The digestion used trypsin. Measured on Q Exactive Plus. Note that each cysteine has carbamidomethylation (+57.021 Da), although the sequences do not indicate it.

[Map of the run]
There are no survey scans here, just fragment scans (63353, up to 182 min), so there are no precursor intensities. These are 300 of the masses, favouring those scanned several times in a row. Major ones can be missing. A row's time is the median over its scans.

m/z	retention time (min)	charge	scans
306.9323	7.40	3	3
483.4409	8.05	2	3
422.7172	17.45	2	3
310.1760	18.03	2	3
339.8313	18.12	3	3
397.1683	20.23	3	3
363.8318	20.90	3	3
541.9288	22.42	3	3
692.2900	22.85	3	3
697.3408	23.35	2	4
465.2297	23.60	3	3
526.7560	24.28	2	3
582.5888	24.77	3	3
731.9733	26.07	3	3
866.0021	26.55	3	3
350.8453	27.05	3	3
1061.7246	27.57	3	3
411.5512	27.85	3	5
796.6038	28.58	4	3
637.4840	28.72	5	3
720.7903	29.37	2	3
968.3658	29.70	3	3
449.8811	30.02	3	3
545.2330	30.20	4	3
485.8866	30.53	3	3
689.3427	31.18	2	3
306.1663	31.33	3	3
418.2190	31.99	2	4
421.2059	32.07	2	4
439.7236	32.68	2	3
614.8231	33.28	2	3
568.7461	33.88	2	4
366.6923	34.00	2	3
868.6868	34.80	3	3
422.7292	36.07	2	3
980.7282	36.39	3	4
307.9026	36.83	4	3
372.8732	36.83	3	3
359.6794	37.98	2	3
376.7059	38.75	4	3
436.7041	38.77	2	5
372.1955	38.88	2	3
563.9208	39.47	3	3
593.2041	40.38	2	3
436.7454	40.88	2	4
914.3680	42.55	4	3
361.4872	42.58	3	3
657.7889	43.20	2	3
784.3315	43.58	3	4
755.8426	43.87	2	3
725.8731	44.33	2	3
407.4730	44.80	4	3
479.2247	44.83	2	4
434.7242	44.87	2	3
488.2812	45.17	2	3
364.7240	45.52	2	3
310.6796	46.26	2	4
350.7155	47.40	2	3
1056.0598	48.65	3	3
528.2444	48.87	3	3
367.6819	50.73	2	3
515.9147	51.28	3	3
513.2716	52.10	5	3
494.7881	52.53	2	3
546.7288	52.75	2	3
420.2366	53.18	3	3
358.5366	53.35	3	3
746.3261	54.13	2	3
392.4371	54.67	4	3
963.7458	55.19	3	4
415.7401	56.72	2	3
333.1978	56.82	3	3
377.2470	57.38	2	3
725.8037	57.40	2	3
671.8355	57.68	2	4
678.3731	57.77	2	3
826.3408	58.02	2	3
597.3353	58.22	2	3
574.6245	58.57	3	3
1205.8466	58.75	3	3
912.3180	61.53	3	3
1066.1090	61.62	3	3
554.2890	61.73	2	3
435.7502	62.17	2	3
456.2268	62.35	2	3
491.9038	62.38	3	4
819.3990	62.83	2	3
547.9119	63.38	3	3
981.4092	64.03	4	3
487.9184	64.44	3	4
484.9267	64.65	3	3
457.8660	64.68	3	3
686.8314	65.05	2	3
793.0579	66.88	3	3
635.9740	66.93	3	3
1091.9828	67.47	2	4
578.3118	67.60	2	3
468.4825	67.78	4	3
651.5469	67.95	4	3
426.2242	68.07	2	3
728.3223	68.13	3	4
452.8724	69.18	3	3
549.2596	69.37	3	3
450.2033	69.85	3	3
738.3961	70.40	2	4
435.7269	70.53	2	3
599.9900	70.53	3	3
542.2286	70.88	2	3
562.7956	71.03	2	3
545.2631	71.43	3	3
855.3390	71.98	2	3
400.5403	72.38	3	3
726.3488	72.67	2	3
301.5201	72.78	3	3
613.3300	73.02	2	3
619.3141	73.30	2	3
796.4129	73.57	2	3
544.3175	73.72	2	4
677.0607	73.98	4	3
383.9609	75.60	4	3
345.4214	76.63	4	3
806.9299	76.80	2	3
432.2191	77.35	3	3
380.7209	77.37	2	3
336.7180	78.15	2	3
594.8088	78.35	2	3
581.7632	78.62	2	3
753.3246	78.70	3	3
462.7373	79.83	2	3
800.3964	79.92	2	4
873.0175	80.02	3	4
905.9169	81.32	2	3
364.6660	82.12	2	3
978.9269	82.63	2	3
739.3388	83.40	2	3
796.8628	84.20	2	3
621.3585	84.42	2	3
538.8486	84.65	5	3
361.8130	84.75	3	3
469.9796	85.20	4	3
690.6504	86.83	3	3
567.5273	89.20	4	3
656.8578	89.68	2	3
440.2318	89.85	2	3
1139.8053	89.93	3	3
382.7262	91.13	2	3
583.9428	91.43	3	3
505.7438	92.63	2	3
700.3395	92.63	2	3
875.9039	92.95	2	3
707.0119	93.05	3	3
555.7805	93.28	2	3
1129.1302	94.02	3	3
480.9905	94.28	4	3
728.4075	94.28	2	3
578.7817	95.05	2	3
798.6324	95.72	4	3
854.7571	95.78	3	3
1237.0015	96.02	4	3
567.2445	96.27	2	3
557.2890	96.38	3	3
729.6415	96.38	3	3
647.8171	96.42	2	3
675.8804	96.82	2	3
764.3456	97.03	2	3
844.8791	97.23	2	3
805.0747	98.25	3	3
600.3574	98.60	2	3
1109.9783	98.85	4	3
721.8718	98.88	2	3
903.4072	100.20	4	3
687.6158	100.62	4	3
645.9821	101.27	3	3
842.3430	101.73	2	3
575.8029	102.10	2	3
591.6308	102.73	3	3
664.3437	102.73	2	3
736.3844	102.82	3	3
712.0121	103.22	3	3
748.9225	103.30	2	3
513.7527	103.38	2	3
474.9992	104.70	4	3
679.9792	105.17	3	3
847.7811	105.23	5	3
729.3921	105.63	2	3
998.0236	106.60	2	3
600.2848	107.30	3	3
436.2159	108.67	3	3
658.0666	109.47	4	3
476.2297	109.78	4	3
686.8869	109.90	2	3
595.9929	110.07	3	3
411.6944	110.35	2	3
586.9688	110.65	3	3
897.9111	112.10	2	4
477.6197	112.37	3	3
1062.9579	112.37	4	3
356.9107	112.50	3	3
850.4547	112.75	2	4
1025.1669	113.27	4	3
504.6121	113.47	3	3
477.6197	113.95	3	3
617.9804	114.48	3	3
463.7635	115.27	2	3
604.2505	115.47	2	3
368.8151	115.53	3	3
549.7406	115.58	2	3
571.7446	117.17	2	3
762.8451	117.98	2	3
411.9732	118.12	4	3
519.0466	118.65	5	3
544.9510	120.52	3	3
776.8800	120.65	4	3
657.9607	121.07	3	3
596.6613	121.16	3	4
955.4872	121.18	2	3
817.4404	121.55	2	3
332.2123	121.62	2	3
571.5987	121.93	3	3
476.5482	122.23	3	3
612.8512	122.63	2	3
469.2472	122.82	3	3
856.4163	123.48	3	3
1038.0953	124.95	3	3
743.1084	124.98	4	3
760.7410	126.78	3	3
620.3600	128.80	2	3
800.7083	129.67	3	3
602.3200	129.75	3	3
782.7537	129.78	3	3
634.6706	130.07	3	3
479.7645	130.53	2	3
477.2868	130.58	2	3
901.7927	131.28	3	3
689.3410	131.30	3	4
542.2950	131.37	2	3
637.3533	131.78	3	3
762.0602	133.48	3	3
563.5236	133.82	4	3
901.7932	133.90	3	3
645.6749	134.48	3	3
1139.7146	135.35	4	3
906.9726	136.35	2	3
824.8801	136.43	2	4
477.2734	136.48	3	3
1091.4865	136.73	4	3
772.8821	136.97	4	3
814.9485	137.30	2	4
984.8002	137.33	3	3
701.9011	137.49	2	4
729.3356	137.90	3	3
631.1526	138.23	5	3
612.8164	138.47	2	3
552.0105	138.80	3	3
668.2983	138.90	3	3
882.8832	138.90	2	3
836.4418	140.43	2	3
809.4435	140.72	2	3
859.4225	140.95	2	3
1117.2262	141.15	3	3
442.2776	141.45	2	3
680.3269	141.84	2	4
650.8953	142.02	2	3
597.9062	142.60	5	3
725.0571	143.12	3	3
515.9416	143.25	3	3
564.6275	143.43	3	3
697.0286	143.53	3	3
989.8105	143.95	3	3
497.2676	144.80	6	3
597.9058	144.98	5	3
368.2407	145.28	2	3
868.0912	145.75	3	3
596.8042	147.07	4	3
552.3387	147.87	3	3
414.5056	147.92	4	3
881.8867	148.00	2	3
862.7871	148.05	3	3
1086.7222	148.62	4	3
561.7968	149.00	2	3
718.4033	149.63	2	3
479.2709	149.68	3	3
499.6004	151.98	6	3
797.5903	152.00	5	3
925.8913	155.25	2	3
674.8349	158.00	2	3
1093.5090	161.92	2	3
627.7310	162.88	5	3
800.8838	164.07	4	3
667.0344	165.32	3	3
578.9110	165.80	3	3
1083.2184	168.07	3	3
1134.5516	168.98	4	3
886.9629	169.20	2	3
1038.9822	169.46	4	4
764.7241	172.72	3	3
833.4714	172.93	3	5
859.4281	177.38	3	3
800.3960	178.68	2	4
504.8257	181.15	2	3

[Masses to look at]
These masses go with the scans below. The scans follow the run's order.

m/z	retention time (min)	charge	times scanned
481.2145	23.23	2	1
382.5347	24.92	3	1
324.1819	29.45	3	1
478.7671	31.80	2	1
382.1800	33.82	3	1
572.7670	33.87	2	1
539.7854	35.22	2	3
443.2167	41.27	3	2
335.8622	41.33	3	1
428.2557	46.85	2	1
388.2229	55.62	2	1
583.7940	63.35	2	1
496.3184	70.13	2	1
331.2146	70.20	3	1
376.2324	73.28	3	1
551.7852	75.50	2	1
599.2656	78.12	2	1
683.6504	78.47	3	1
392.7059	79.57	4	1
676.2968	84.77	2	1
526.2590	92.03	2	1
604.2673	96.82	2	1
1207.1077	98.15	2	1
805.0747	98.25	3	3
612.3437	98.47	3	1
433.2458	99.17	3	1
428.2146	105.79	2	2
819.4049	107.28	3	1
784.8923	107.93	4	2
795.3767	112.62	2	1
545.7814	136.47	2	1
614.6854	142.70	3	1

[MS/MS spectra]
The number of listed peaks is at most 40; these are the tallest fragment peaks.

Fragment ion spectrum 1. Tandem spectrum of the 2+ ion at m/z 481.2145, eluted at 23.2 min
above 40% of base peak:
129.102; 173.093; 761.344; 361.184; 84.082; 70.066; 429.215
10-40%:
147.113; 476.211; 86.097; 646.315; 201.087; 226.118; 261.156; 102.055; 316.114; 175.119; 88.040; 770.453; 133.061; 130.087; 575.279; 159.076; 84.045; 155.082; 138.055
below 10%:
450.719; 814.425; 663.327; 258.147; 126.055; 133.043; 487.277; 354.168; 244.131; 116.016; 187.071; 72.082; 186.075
Putative peptide: AEDAVDGER
Probability: 99%
Fragment ions: immonium V at 72.082 | immonium E-H2O at 84.045 | immonium D at 88.040 | immonium E at 102.055 | a2 at 173.093 | y1 at 175.119 | b2 at 201.087 | b3 at 316.114 | y3 at 361.184 | y4 at 476.211 | y5 at 575.279 | y6 at 646.315 | y7 at 761.344

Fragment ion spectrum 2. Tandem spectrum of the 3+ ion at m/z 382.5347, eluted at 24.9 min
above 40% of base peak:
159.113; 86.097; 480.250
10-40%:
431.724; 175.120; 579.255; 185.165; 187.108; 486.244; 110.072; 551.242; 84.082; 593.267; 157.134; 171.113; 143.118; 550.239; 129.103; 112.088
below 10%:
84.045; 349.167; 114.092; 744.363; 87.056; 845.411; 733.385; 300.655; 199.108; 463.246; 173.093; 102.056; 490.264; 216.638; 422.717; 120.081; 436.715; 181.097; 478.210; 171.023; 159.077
Putative peptide: SVPTAEETRR
Probability: 90%
Fragment ions: immonium E-H2O at 84.045 | immonium E at 102.056 | immonium R-NH3 at 112.088 | a2 at 159.113 | PT-CO internal at 171.113 | TA internal at 173.093 | y1 at 175.120 | PT-H2O internal at 181.097 | b2 at 187.108 | PT internal at 199.108 | y3^2+ at 216.638 | y7-H2O^2+ at 422.717 | y7^2+ at 431.724 | y8^2+ at 480.250 | b9^2+ at 486.244 | y6-NH3 at 744.363 | y7-NH3 at 845.411

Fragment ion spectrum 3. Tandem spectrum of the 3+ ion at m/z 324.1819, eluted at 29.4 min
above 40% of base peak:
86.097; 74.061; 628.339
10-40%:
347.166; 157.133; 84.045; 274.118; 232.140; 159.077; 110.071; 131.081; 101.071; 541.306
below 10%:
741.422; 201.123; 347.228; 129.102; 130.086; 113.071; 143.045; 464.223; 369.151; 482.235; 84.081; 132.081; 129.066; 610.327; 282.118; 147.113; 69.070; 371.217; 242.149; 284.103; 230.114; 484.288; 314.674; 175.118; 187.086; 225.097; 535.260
Putative peptide: TGAISGHSLK
Probability: 99%
Fragment ions: y1^2+ at 74.061 | immonium K-NH3 at 84.081 | immonium L/I at 86.097 | GA-CO internal at 101.071 | immonium H at 110.071 | GA internal at 129.066 | y1-H2O at 129.102 | y1-NH3 at 130.086 | a2 at 131.081 | y1 at 147.113 | b2 at 159.077 | IS internal at 201.123 | HS internal at 225.097 | b3 at 230.114 | GAI internal at 242.149 | SGH internal at 282.118 | y6^2+ at 314.674 | b8-H2O^2+ at 347.166 | y3 at 347.228 | SGHS internal at 369.151 | y7^2+ at 371.217 | y4 at 484.288 | y5 at 541.306 | y6-H2O at 610.327 | y6 at 628.339 | y7 at 741.422

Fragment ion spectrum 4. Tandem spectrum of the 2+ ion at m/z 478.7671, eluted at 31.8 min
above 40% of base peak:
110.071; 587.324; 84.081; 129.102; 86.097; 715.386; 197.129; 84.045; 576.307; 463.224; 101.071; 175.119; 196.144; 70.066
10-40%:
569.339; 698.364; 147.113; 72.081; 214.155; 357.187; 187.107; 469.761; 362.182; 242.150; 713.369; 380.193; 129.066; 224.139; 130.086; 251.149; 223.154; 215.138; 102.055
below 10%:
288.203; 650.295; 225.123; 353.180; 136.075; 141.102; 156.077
Putative peptide: QLQGNQLR
Probability: 98%
Fragment ions: immonium Q-NH3 at 84.045 | immonium L/I at 86.097 | a1 at 101.071 | y1 at 175.119 | a2 at 214.155 | b2-H2O at 224.139 | b2-NH3 at 225.123 | b2 at 242.150 | y2 at 288.203 | b3-NH3 at 353.180 | p-H2O^2+ at 469.761 | y5 at 587.324 | y6-NH3 at 698.364 | y6 at 715.386

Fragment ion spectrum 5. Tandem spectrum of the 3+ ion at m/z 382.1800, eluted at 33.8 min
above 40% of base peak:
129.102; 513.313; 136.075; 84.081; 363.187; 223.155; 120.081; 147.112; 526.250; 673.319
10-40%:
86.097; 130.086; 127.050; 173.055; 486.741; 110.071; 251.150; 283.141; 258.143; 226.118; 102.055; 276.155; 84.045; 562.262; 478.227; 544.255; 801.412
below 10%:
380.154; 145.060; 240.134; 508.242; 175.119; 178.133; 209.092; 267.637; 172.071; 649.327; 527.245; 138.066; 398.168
Putative peptide: GN[Deamidated]GNKFYSEK
Probability: 98%
Fragment ions: immonium E-H2O at 84.045 | immonium K-NH3 at 84.081 | immonium E at 102.055 | immonium F at 120.081 | y1-H2O at 129.102 | y1-NH3 at 130.086 | immonium Y at 136.075 | a2 at 145.060 | y1 at 147.112 | GN internal at 172.071 | b2 at 173.055 | y2-H2O at 258.143 | y2 at 276.155 | y3 at 363.187 | FYS internal at 398.168 | y8-NH3^2+ at 478.227 | y8^2+ at 486.741 | y4-H2O at 508.242 | y4 at 526.250 | y9^2+ at 544.255 | y5 at 673.319 | y6 at 801.412

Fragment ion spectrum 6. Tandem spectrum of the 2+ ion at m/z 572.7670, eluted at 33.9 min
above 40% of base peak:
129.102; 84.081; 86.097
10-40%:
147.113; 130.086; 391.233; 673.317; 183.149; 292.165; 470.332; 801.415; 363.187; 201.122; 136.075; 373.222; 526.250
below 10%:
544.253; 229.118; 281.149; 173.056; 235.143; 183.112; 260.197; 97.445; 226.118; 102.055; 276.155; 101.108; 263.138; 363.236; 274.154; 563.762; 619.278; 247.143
The same neutral mass as scan 5, at another charge and at about the same time. The peaks in common include scan 5's b2, y1, y2, y3, y4, y5, y6 and y9^2+.
Putative peptide: GN[Deamidated]GNKFYSEK
Probability: 98%
Fragment ions: immonium K-NH3 at 84.081 | immonium K at 101.108 | immonium E at 102.055 | y1-H2O at 129.102 | y1-NH3 at 130.086 | immonium Y at 136.075 | y1 at 147.113 | b2 at 173.056 | y2 at 276.155 | y3 at 363.187 | y4 at 526.250 | y9^2+ at 544.253 | p-H2O^2+ at 563.762 | b6 at 619.278 | y5 at 673.317 | y6 at 801.415

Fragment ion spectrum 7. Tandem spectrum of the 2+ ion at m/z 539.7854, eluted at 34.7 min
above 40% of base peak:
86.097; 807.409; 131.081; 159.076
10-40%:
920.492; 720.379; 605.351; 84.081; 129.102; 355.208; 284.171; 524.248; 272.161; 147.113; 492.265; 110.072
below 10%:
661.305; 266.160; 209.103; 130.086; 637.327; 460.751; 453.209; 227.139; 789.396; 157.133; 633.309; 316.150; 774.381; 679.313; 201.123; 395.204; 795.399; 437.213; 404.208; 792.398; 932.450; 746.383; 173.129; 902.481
Putative peptide: KHEEIASHK
Probability: 98%
Fragment ions: immonium K-NH3 at 84.081 | immonium L/I at 86.097 | immonium H at 110.072 | y1-H2O at 129.102 | y1-NH3 at 130.086 | y1 at 147.113 | b2 at 266.160 | IAS internal at 272.161 | y2 at 284.171 | b3 at 395.204 | b4 at 524.248 | b5 at 637.327 | b7 at 795.399 | b8 at 932.450

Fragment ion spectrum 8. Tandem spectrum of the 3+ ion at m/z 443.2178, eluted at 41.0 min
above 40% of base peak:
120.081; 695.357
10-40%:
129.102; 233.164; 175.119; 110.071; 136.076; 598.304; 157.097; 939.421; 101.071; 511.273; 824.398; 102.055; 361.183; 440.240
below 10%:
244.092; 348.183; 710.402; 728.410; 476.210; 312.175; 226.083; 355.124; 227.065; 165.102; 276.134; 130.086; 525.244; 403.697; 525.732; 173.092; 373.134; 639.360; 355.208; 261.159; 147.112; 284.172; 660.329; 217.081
Putative peptide: LFQDEPSAQHR
Probability: 99%
Fragment ions: immonium Q at 101.071 | immonium E at 102.055 | immonium H at 110.071 | immonium F at 120.081 | y1 at 175.119 | a2 at 233.164 | QD internal at 244.092 | b2 at 261.159 | FQ internal at 276.134 | y2 at 312.175 | y6^2+ at 348.183 | QDE-H2O internal at 355.124 | QDE internal at 373.134 | y7-H2O^2+ at 403.697 | y3 at 440.240 | y4 at 511.273 | y9-H2O^2+ at 525.244 | y9-NH3^2+ at 525.732 | y5 at 598.304 | y6 at 695.357 | y7 at 824.398 | y8 at 939.421

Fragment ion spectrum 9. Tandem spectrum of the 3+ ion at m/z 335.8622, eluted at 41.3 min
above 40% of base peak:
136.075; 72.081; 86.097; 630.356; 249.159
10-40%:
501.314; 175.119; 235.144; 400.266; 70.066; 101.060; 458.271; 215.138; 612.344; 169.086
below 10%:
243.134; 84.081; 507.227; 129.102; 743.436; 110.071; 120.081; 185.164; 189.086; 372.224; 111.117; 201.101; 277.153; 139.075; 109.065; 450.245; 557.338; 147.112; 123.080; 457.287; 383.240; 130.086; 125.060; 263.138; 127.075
Putative peptide: VYIETPKR
Probability: 99%
Fragment ions: immonium P at 70.066 | immonium V at 72.081 | immonium K-NH3 at 84.081 | immonium L/I at 86.097 | immonium Y at 136.075 | y1 at 175.119 | IE-CO internal at 215.138 | a2 at 235.144 | IE internal at 243.134 | YI-CO internal at 249.159 | b2 at 263.138 | YI internal at 277.153 | y6^2+ at 372.224 | y3-NH3 at 383.240 | y3 at 400.266 | y4 at 501.314 | y5-H2O at 612.344 | y5 at 630.356 | y6 at 743.436

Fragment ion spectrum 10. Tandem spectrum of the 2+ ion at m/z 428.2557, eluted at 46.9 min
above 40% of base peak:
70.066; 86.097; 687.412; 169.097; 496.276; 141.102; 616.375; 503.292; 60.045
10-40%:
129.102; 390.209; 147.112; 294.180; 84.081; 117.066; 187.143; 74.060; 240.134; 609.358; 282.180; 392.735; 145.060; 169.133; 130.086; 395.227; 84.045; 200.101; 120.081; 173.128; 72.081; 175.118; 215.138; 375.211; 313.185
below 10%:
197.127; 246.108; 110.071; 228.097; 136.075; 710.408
Putative peptide: APALISQR
Probability: 99%
Fragment ions: immonium S at 60.045 | immonium P at 70.066 | immonium Q-NH3 at 84.045 | immonium L/I at 86.097 | a2 at 141.102 | b2 at 169.097 | y1 at 175.118 | b3 at 240.134 | PAL internal at 282.180 | y3 at 390.209 | y7^2+ at 392.735 | y4 at 503.292 | y5 at 616.375 | y6 at 687.412

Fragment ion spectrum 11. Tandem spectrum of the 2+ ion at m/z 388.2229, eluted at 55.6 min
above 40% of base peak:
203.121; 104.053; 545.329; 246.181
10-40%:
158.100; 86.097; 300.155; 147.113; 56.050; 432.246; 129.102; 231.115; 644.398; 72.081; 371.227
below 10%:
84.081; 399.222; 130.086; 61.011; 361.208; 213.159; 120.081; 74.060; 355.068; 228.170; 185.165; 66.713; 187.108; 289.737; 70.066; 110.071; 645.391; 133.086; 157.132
Putative peptide: MVIADVK
Probability: 99%
Fragment ions: immonium V at 72.081 | immonium K-NH3 at 84.081 | immonium L/I at 86.097 | immonium M at 104.053 | y1-H2O at 129.102 | y1-NH3 at 130.086 | y1 at 147.113 | VI-CO internal at 185.165 | a2 at 203.121 | VI internal at 213.159 | y2-H2O at 228.170 | b2 at 231.115 | y2 at 246.181 | IAD internal at 300.155 | y3 at 361.208 | VIAD internal at 399.222 | y4 at 432.246 | y5 at 545.329 | y6 at 644.398

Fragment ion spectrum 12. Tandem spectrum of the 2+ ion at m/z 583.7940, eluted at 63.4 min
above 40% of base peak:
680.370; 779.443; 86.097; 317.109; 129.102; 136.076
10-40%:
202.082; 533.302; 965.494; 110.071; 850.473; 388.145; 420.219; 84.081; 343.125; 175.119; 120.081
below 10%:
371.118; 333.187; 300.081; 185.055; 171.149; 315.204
Putative peptide: SNDAVFISGTR
Probability: 99%
Fragment ions: immonium L/I at 86.097 | immonium F at 120.081 | y1 at 175.119 | b2-NH3 at 185.055 | b2 at 202.082 | b3-NH3 at 300.081 | b3 at 317.109 | y3 at 333.187 | b4-NH3 at 371.118 | b4 at 388.145 | y4 at 420.219 | y5 at 533.302 | y6 at 680.370 | y7 at 779.443 | y8 at 850.473 | y9 at 965.494

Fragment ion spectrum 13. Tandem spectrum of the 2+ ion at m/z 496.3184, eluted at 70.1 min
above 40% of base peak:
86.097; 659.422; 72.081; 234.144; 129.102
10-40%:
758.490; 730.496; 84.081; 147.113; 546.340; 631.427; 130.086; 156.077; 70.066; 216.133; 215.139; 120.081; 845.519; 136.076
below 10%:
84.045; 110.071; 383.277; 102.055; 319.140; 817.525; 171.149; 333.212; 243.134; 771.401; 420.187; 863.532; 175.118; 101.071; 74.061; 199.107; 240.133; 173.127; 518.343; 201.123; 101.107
Putative peptide: RLIYLVSK
Probability: 99%
Fragment ions: immonium V at 72.081 | immonium K-NH3 at 84.081 | immonium L/I at 86.097 | immonium K at 101.107 | y1-H2O at 129.102 | y1-NH3 at 130.086 | immonium Y at 136.076 | y1 at 147.113 | y4-NH3^2+ at 215.139 | y2-H2O at 216.133 | y2 at 234.144 | y3 at 333.212 | b3 at 383.277 | a4 at 518.343 | b4 at 546.340 | a5 at 631.427 | b5 at 659.422 | a6 at 730.496 | b6 at 758.490 | a7 at 817.525 | b7 at 845.519

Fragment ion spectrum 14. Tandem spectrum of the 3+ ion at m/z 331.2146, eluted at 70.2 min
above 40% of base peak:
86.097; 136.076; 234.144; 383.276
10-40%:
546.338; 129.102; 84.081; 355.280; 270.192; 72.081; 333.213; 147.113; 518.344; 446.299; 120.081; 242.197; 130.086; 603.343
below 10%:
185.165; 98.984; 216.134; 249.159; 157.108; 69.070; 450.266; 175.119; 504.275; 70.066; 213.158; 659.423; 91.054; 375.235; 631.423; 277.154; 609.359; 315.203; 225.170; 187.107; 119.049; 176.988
Same neutral mass as scan 13, in a different charge state and at about the same time. Shared peaks include that scan's b3, b4, b5, y1, y2 and y3.
Putative peptide: RLIYLVSK
Probability: 99%
Fragment ions: immonium V at 72.081 | immonium K-NH3 at 84.081 | immonium L/I at 86.097 | y1-H2O at 129.102 | y1-NH3 at 130.086 | immonium Y at 136.076 | y1 at 147.113 | LV-CO internal at 185.165 | VS internal at 187.107 | LV internal at 213.158 | y2-H2O at 216.134 | y2 at 234.144 | a2 at 242.197 | IY-CO internal at 249.159 | b2 at 270.192 | IY internal at 277.154 | y3-H2O at 315.203 | y3 at 333.213 | a3 at 355.280 | b3 at 383.276 | y4 at 446.299 | a4 at 518.344 | b4 at 546.338 | y5 at 609.359 | a5 at 631.423 | b5 at 659.423

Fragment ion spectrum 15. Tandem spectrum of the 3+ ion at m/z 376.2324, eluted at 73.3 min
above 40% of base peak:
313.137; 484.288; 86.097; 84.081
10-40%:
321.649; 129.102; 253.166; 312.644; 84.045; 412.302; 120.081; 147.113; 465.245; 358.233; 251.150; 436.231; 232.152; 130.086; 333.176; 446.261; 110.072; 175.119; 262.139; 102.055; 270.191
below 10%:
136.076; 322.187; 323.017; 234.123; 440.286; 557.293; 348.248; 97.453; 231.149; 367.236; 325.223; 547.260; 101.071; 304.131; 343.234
Putative peptide: TKLPIQLADK
Probability: 99%
Fragment ions: immonium Q-NH3 at 84.045 | immonium K-NH3 at 84.081 | immonium L/I at 86.097 | immonium Q at 101.071 | y1-H2O at 129.102 | y1-NH3 at 130.086 | y1 at 147.113 | y2 at 262.139 | b3-H2O at 325.223 | y3 at 333.176 | b3 at 343.234 | b4 at 440.286 | y4 at 446.261 | y5-NH3 at 557.293

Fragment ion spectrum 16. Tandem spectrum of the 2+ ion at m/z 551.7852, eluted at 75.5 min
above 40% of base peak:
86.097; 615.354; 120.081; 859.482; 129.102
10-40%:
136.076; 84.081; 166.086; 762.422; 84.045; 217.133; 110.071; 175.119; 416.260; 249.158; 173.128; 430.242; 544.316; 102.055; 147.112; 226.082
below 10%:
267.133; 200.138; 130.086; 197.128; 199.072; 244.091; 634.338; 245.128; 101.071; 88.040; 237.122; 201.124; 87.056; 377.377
Putative peptide: ENPFAQGALR
Probability: 99%
Fragment ions: immonium E-H2O at 84.045 | immonium L/I at 86.097 | immonium N at 87.056 | immonium Q at 101.071 | a1 at 102.055 | immonium F at 120.081 | y1 at 175.119 | PF-CO internal at 217.133 | b2-H2O at 226.082 | b2 at 244.091 | PF internal at 245.128 | y4 at 416.260 | y8^2+ at 430.242 | y5 at 544.316 | y6 at 615.354 | y7 at 762.422 | y8 at 859.482

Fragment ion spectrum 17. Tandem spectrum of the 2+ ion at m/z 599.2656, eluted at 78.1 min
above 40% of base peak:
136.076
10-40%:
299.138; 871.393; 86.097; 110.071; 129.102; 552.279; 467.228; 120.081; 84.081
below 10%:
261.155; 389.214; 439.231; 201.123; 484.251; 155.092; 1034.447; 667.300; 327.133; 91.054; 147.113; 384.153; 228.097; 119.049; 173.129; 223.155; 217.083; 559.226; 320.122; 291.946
Putative peptide: YYGFDYGANK
Probability: 99%
Fragment ions: immonium K-NH3 at 84.081 | immonium F at 120.081 | y1-H2O at 129.102 | immonium Y at 136.076 | y1 at 147.113 | y2 at 261.155 | a2 at 299.138 | GFD internal at 320.122 | b2 at 327.133 | b3 at 384.153 | y4 at 389.214 | y5 at 552.279 | y6 at 667.300 | y8 at 871.393 | y9 at 1034.447

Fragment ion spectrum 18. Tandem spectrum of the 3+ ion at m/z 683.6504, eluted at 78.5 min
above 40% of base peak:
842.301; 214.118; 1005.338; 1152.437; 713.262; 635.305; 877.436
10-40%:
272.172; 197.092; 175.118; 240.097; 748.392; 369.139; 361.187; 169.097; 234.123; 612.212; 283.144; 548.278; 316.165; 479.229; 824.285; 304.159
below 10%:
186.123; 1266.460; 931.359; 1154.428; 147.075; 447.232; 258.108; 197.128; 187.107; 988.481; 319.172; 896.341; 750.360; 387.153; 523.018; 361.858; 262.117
Putative peptide: EQEVSDNELQELSTQGSR
Probability: 99%
Fragment ions: y1 at 175.118 | b2-H2O at 240.097 | b2 at 258.108 | y3 at 319.172 | b3-H2O at 369.139 | b3 at 387.153 | y4 at 447.232 | y5 at 548.278 | y6 at 635.305 | y7 at 748.392 | y8 at 877.436 | b8 at 931.359

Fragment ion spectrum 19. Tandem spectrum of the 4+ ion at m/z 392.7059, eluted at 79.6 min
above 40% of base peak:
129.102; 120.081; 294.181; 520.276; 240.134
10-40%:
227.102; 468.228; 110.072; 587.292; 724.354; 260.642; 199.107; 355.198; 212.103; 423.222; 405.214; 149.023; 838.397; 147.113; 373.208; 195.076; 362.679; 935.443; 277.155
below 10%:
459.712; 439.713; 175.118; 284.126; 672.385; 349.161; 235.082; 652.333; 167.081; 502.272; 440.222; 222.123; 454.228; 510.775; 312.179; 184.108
Putative peptide: PNHFRPEGLPEKF
Probability: 99%
Fragment ions: immonium H at 110.072 | immonium F at 120.081 | a2 at 184.108 | b2-NH3 at 195.076 | PE-CO internal at 199.107 | b2 at 212.103 | PE internal at 227.102 | y4^2+ at 260.642 | y2-NH3 at 277.155 | PEG internal at 284.126 | y2 at 294.181 | b3 at 349.161 | PEK internal at 355.198 | y3-H2O at 405.214 | y3 at 423.222 | b7^2+ at 439.713 | RPEG internal at 440.222 | b8-NH3^2+ at 459.712 | b8^2+ at 468.228 | y4 at 520.276 | b5 at 652.333 | b8 at 935.443

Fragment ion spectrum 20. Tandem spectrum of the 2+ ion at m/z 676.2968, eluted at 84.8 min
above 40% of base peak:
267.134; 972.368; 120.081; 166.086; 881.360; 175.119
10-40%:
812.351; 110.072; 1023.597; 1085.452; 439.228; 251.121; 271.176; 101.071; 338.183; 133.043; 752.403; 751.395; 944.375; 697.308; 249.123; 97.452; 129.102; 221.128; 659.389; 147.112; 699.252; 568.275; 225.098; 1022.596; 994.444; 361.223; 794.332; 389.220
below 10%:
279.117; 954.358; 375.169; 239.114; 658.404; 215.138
Putative peptide: ISHTEEDCLTF
Probability: 99%
Fragment ions: immonium H at 110.072 | immonium F at 120.081 | immonium C(cam) at 133.043 | y1 at 166.086 | LT internal at 215.138 | SH internal at 225.098 | HT internal at 239.114 | y2-H2O at 249.123 | y2 at 267.134 | b3 at 338.183 | CLT internal at 375.169 | b4 at 439.228 | b5 at 568.275 | b6 at 697.308 | b7-H2O at 794.332 | b7 at 812.351 | a8 at 944.375 | b8-H2O at 954.358 | b8 at 972.368 | b9 at 1085.452

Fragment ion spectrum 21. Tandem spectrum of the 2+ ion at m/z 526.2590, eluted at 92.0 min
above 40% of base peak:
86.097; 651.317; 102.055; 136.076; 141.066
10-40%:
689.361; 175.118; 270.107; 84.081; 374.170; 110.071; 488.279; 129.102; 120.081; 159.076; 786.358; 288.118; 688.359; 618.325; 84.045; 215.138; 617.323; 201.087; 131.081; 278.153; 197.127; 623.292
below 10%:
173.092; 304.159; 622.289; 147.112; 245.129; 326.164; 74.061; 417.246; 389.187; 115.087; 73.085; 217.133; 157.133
Putative peptide: GTEIPFEMK
Probability: 99%
Fragment ions: immonium T at 74.061 | immonium E-H2O at 84.045 | immonium K-NH3 at 84.081 | immonium L/I at 86.097 | immonium E at 102.055 | immonium F at 120.081 | y1-H2O at 129.102 | a2 at 131.081 | b2-H2O at 141.066 | y1 at 147.112 | b2 at 159.076 | PF-CO internal at 217.133 | PF internal at 245.129 | b3-H2O at 270.107 | y2 at 278.153 | b3 at 288.118 | y5^2+ at 326.164 | PFE internal at 374.170 | y3-H2O at 389.187 | y5 at 651.317

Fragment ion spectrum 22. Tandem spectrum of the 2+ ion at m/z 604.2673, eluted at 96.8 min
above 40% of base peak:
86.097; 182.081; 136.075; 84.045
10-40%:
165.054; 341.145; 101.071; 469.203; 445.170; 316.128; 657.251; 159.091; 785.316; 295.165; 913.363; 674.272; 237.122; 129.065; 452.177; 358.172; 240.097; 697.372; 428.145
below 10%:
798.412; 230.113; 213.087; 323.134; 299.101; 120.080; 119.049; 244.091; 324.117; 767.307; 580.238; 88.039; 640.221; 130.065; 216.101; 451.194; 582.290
Putative peptide: WEEPDQQLY
Probability: 99%
Fragment ions: immonium E-H2O at 84.045 | immonium L/I at 86.097 | immonium D at 88.039 | immonium Q at 101.071 | immonium Y at 136.075 | immonium W at 159.091 | y1 at 182.081 | PD internal at 213.087 | DQ internal at 244.091 | y2 at 295.165 | b2 at 316.128 | PDQ internal at 341.145 | b3 at 445.170 | PDQQ internal at 469.203 | PDQQL internal at 582.290 | b5 at 657.251 | b6-H2O at 767.307 | b6 at 785.316 | b7 at 913.363

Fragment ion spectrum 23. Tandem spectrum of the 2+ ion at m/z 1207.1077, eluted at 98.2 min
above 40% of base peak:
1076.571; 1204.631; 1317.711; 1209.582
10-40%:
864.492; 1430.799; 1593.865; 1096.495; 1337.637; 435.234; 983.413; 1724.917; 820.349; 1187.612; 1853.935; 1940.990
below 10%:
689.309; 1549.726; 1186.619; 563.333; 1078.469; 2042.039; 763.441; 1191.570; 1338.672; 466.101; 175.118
Putative peptide: KGGETSEMYLIQPDTSIKPYR
Probability: 99%
Fragment ions: y1 at 175.118 | y3 at 435.234 | y4 at 563.333 | b7 at 689.309 | y6 at 763.441 | b8 at 820.349 | y7 at 864.492 | b9 at 983.413 | y9 at 1076.571 | b10 at 1096.495 | y10-H2O at 1186.619 | y10-NH3 at 1187.612 | b11-H2O at 1191.570 | y10 at 1204.631 | b11 at 1209.582 | y11 at 1317.711 | b12 at 1337.637 | y12 at 1430.799 | b14 at 1549.726 | y13 at 1593.865 | y14 at 1724.917 | y15 at 1853.935 | y16 at 1940.990 | y17 at 2042.039

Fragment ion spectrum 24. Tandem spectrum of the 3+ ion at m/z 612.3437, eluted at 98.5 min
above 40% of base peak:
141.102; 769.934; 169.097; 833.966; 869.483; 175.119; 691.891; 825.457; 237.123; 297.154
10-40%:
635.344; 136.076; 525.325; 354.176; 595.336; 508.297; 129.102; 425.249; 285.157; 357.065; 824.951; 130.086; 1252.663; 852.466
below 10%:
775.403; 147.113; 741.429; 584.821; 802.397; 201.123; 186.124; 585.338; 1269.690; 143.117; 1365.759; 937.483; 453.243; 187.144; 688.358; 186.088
Putative peptide: PAQGVITTLENVSPPRR
Probability: 99%
Fragment ions: a2 at 141.102 | b2 at 169.097 | y1 at 175.119 | QG internal at 186.088 | QGV internal at 285.157 | b3 at 297.154 | b4 at 354.176 | a5 at 425.249 | b5 at 453.243 | y4-NH3 at 508.297 | y4 at 525.325 | y10^2+ at 584.821 | y5-NH3 at 595.336 | y11^2+ at 635.344 | y12^2+ at 691.891 | y13^2+ at 741.429 | y14^2+ at 769.934 | y15-H2O^2+ at 824.951 | y7 at 825.457 | y15^2+ at 833.966 | y16^2+ at 869.483 | y8-NH3 at 937.483 | y11-NH3 at 1252.663 | y11 at 1269.690 | y12-NH3 at 1365.759

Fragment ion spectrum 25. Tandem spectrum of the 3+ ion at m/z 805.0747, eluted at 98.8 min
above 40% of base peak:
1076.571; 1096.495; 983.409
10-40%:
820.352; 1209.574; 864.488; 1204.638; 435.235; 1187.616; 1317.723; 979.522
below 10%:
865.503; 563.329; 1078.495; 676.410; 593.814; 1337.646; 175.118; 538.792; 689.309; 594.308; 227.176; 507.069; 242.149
Same neutral mass as scan 23, at another charge. Recurring here: that scan's b12, y1, y3, y4, y7, y9, y10 and y11.
Putative peptide: KGGETSEMYLIQPDTSIKPYR
Probability: 99%
Fragment ions: y1 at 175.118 | LI internal at 227.176 | IQ internal at 242.149 | y3 at 435.235 | y9^2+ at 538.792 | y4 at 563.329 | y10-H2O^2+ at 593.814 | y10-NH3^2+ at 594.308 | y5 at 676.410 | b7 at 689.309 | b8 at 820.352 | y7 at 864.488 | y8 at 979.522 | b9 at 983.409 | y9 at 1076.571 | b10-H2O at 1078.495 | b10 at 1096.495 | y10-NH3 at 1187.616 | y10 at 1204.638 | b11 at 1209.574 | y11 at 1317.723 | b12 at 1337.646

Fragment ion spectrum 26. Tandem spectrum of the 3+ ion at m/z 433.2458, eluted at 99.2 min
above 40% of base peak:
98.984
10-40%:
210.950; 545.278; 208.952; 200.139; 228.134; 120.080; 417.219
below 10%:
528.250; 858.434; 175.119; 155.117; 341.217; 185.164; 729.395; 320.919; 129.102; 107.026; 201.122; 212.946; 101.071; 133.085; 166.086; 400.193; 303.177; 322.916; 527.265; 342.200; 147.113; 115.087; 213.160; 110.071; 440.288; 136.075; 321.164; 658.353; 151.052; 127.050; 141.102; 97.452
Putative peptide: NIIVEALQNQR
Probability: 99%
Fragment ions: immonium Q at 101.071 | y1 at 175.119 | a2 at 200.139 | b2 at 228.134 | y2 at 303.177 | b3 at 341.217 | IVE internal at 342.200 | y3-NH3 at 400.193 | y3 at 417.219 | b4 at 440.288 | y4-H2O at 527.265 | y4-NH3 at 528.250 | y4 at 545.278 | y5 at 658.353 | y6 at 729.395 | y7 at 858.434

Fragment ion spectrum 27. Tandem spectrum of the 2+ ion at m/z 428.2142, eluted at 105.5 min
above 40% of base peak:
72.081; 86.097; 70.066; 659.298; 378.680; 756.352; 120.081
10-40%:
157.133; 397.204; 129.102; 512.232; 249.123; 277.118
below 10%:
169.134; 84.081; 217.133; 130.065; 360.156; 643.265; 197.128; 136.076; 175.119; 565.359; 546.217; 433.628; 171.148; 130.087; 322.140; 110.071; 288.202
Putative peptide: VPEPEER
Probability: 75%
Fragment ions: immonium P at 70.066 | immonium V at 72.081 | a2 at 169.134 | y1 at 175.119 | b2 at 197.128 | y6^2+ at 378.680 | y5 at 659.298 | y6 at 756.352

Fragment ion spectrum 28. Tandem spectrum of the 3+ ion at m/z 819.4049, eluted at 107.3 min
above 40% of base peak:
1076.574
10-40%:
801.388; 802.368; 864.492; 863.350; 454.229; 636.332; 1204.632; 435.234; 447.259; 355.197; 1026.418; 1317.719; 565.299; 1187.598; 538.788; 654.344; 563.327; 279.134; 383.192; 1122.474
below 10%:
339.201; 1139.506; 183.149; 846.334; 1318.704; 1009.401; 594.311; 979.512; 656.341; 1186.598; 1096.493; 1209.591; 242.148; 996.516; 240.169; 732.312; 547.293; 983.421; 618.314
Relative to scan 25, this peptide measures about 42.99 Da heavier. Shared peaks include scan 25's y3, y4, y7, y8, y9, y9^2+, y10 and y11. Moved by the same mass: that scan's b7 to 732.312, b8 to 863.350, b9 to 1026.418, b10 to 1139.506.
Putative peptide: [Carbamyl]-KGGETSEMYLIQPDTSIKPYR
Probability: 85%
Fragment ions: IQ internal at 242.148 | IQP internal at 339.201 | y3 at 435.234 | IQPD internal at 454.229 | y9^2+ at 538.788 | y4 at 563.327 | y10-NH3^2+ at 594.311 | b7 at 732.312 | b8-NH3 at 846.334 | b8 at 863.350 | y7 at 864.492 | y8 at 979.512 | b9-NH3 at 1009.401 | b9 at 1026.418 | y9 at 1076.574 | b10-NH3 at 1122.474 | b10 at 1139.506 | y10-NH3 at 1187.598 | y10 at 1204.632 | y11 at 1317.719

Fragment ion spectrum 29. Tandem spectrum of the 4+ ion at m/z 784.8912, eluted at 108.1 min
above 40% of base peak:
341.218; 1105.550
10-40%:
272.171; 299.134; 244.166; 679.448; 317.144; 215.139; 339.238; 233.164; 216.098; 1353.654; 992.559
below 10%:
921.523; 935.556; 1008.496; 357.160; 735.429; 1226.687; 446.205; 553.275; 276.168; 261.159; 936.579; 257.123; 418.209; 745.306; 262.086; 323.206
Putative peptide: LTCTLSSQ[Deamidated]HSTYTIEWYQQQPLKPPK with an M+1 precursor
Probability: 45%
Close rivals: LTCTLSSQHSTYTIEWYQQQPLKPPK with an M+2 precursor, 10%; LTCTLSSQHSTYTIEWYQ[Deamidated]QQPLKPPK with an M+1 precursor, 5%
Fragment ions (best match): b2 at 215.139 | y2 at 244.166 | y3-H2O at 323.206 | PLK internal at 339.238 | y3 at 341.218 | b3-H2O at 357.160 | y6 at 679.448 | y10 at 1226.687

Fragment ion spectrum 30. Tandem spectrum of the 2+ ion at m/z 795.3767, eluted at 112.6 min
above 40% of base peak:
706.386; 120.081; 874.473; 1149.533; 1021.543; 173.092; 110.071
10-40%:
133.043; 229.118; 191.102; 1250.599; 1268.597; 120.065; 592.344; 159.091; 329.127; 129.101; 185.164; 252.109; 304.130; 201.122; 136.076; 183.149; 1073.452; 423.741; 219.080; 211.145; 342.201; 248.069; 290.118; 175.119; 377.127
Putative peptide: VELLHNPAFCSMAT
Probability: 99%
Fragment ions: immonium H at 110.071 | y1 at 120.065 | immonium F at 120.081 | immonium C(cam) at 133.043 | y2-H2O at 173.092 | y2 at 191.102 | a2 at 201.122 | SM internal at 219.080 | b2 at 229.118 | CS internal at 248.069 | HN internal at 252.109 | SMA internal at 290.118 | y3-H2O at 304.130 | b3 at 342.201 | b5 at 592.344 | b6 at 706.386 | b8 at 874.473 | b9 at 1021.543 | b11-H2O at 1250.599 | b11 at 1268.597

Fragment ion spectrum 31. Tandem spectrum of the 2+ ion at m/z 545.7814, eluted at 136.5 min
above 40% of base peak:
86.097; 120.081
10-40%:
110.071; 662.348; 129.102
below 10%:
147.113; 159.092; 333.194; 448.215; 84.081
Putative peptide: EWITLDWK
Probability: 85%
Fragment ions: immonium K-NH3 at 84.081 | immonium L/I at 86.097 | y1-H2O at 129.102 | y1 at 147.113 | immonium W at 159.092 | y2 at 333.194 | y3 at 448.215 | y5 at 662.348

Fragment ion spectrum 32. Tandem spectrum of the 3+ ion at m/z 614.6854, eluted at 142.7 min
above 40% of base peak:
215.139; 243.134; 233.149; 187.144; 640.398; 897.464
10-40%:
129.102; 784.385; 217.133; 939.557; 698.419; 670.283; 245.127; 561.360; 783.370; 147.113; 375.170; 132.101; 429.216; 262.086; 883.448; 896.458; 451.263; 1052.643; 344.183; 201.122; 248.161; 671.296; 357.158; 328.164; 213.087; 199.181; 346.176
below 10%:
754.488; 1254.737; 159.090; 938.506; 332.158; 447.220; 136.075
Putative peptide: LETPFTTIQIHSLLTK
Probability: 99%
Fragment ions: y1-H2O at 129.102 | y1 at 147.113 | a2 at 215.139 | b2 at 243.134 | y2 at 248.161 | TPF-H2O internal at 328.164 | b3 at 344.183 | TPF internal at 346.176 | TPFT internal at 447.220 | IHSL internal at 451.263 | y5 at 561.360 | y6 at 698.419 | y8 at 939.557 | y9 at 1052.643 | y11 at 1254.737

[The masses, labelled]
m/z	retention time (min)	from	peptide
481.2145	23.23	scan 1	AEDAVDGER
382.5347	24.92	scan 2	SVPTAEETRR
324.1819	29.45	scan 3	TGAISGHSLK
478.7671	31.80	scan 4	QLQGNQLR
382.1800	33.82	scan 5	GN[Deamidated]GNKFYSEK
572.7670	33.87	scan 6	GN[Deamidated]GNKFYSEK
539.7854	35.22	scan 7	KHEEIASHK
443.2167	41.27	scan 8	LFQDEPSAQHR
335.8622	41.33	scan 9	VYIETPKR
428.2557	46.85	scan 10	APALISQR
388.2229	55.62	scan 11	MVIADVK
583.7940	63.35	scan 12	SNDAVFISGTR
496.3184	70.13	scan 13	RLIYLVSK
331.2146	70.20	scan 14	RLIYLVSK
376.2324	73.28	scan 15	TKLPIQLADK
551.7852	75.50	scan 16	ENPFAQGALR
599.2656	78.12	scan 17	YYGFDYGANK
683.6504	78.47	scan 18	EQEVSDNELQELSTQGSR
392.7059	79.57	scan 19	PNHFRPEGLPEKF
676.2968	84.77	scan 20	ISHTEEDCLTF
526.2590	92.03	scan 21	GTEIPFEMK
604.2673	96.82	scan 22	WEEPDQQLY
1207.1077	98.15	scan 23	KGGETSEMYLIQPDTSIKPYR
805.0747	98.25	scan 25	KGGETSEMYLIQPDTSIKPYR
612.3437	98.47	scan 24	PAQGVITTLENVSPPRR
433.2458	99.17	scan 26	NIIVEALQNQR
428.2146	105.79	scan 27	VPEPEER (uncertain)
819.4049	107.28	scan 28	[Carbamyl]-KGGETSEMYLIQPDTSIKPYR
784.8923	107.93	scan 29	LTCTLSSQ[Deamidated]HSTYTIEWYQQQPLKPPK with an M+1 precursor (only a guess)
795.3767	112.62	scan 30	VELLHNPAFCSMAT
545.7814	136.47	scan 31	EWITLDWK
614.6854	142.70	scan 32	LETPFTTIQIHSLLTK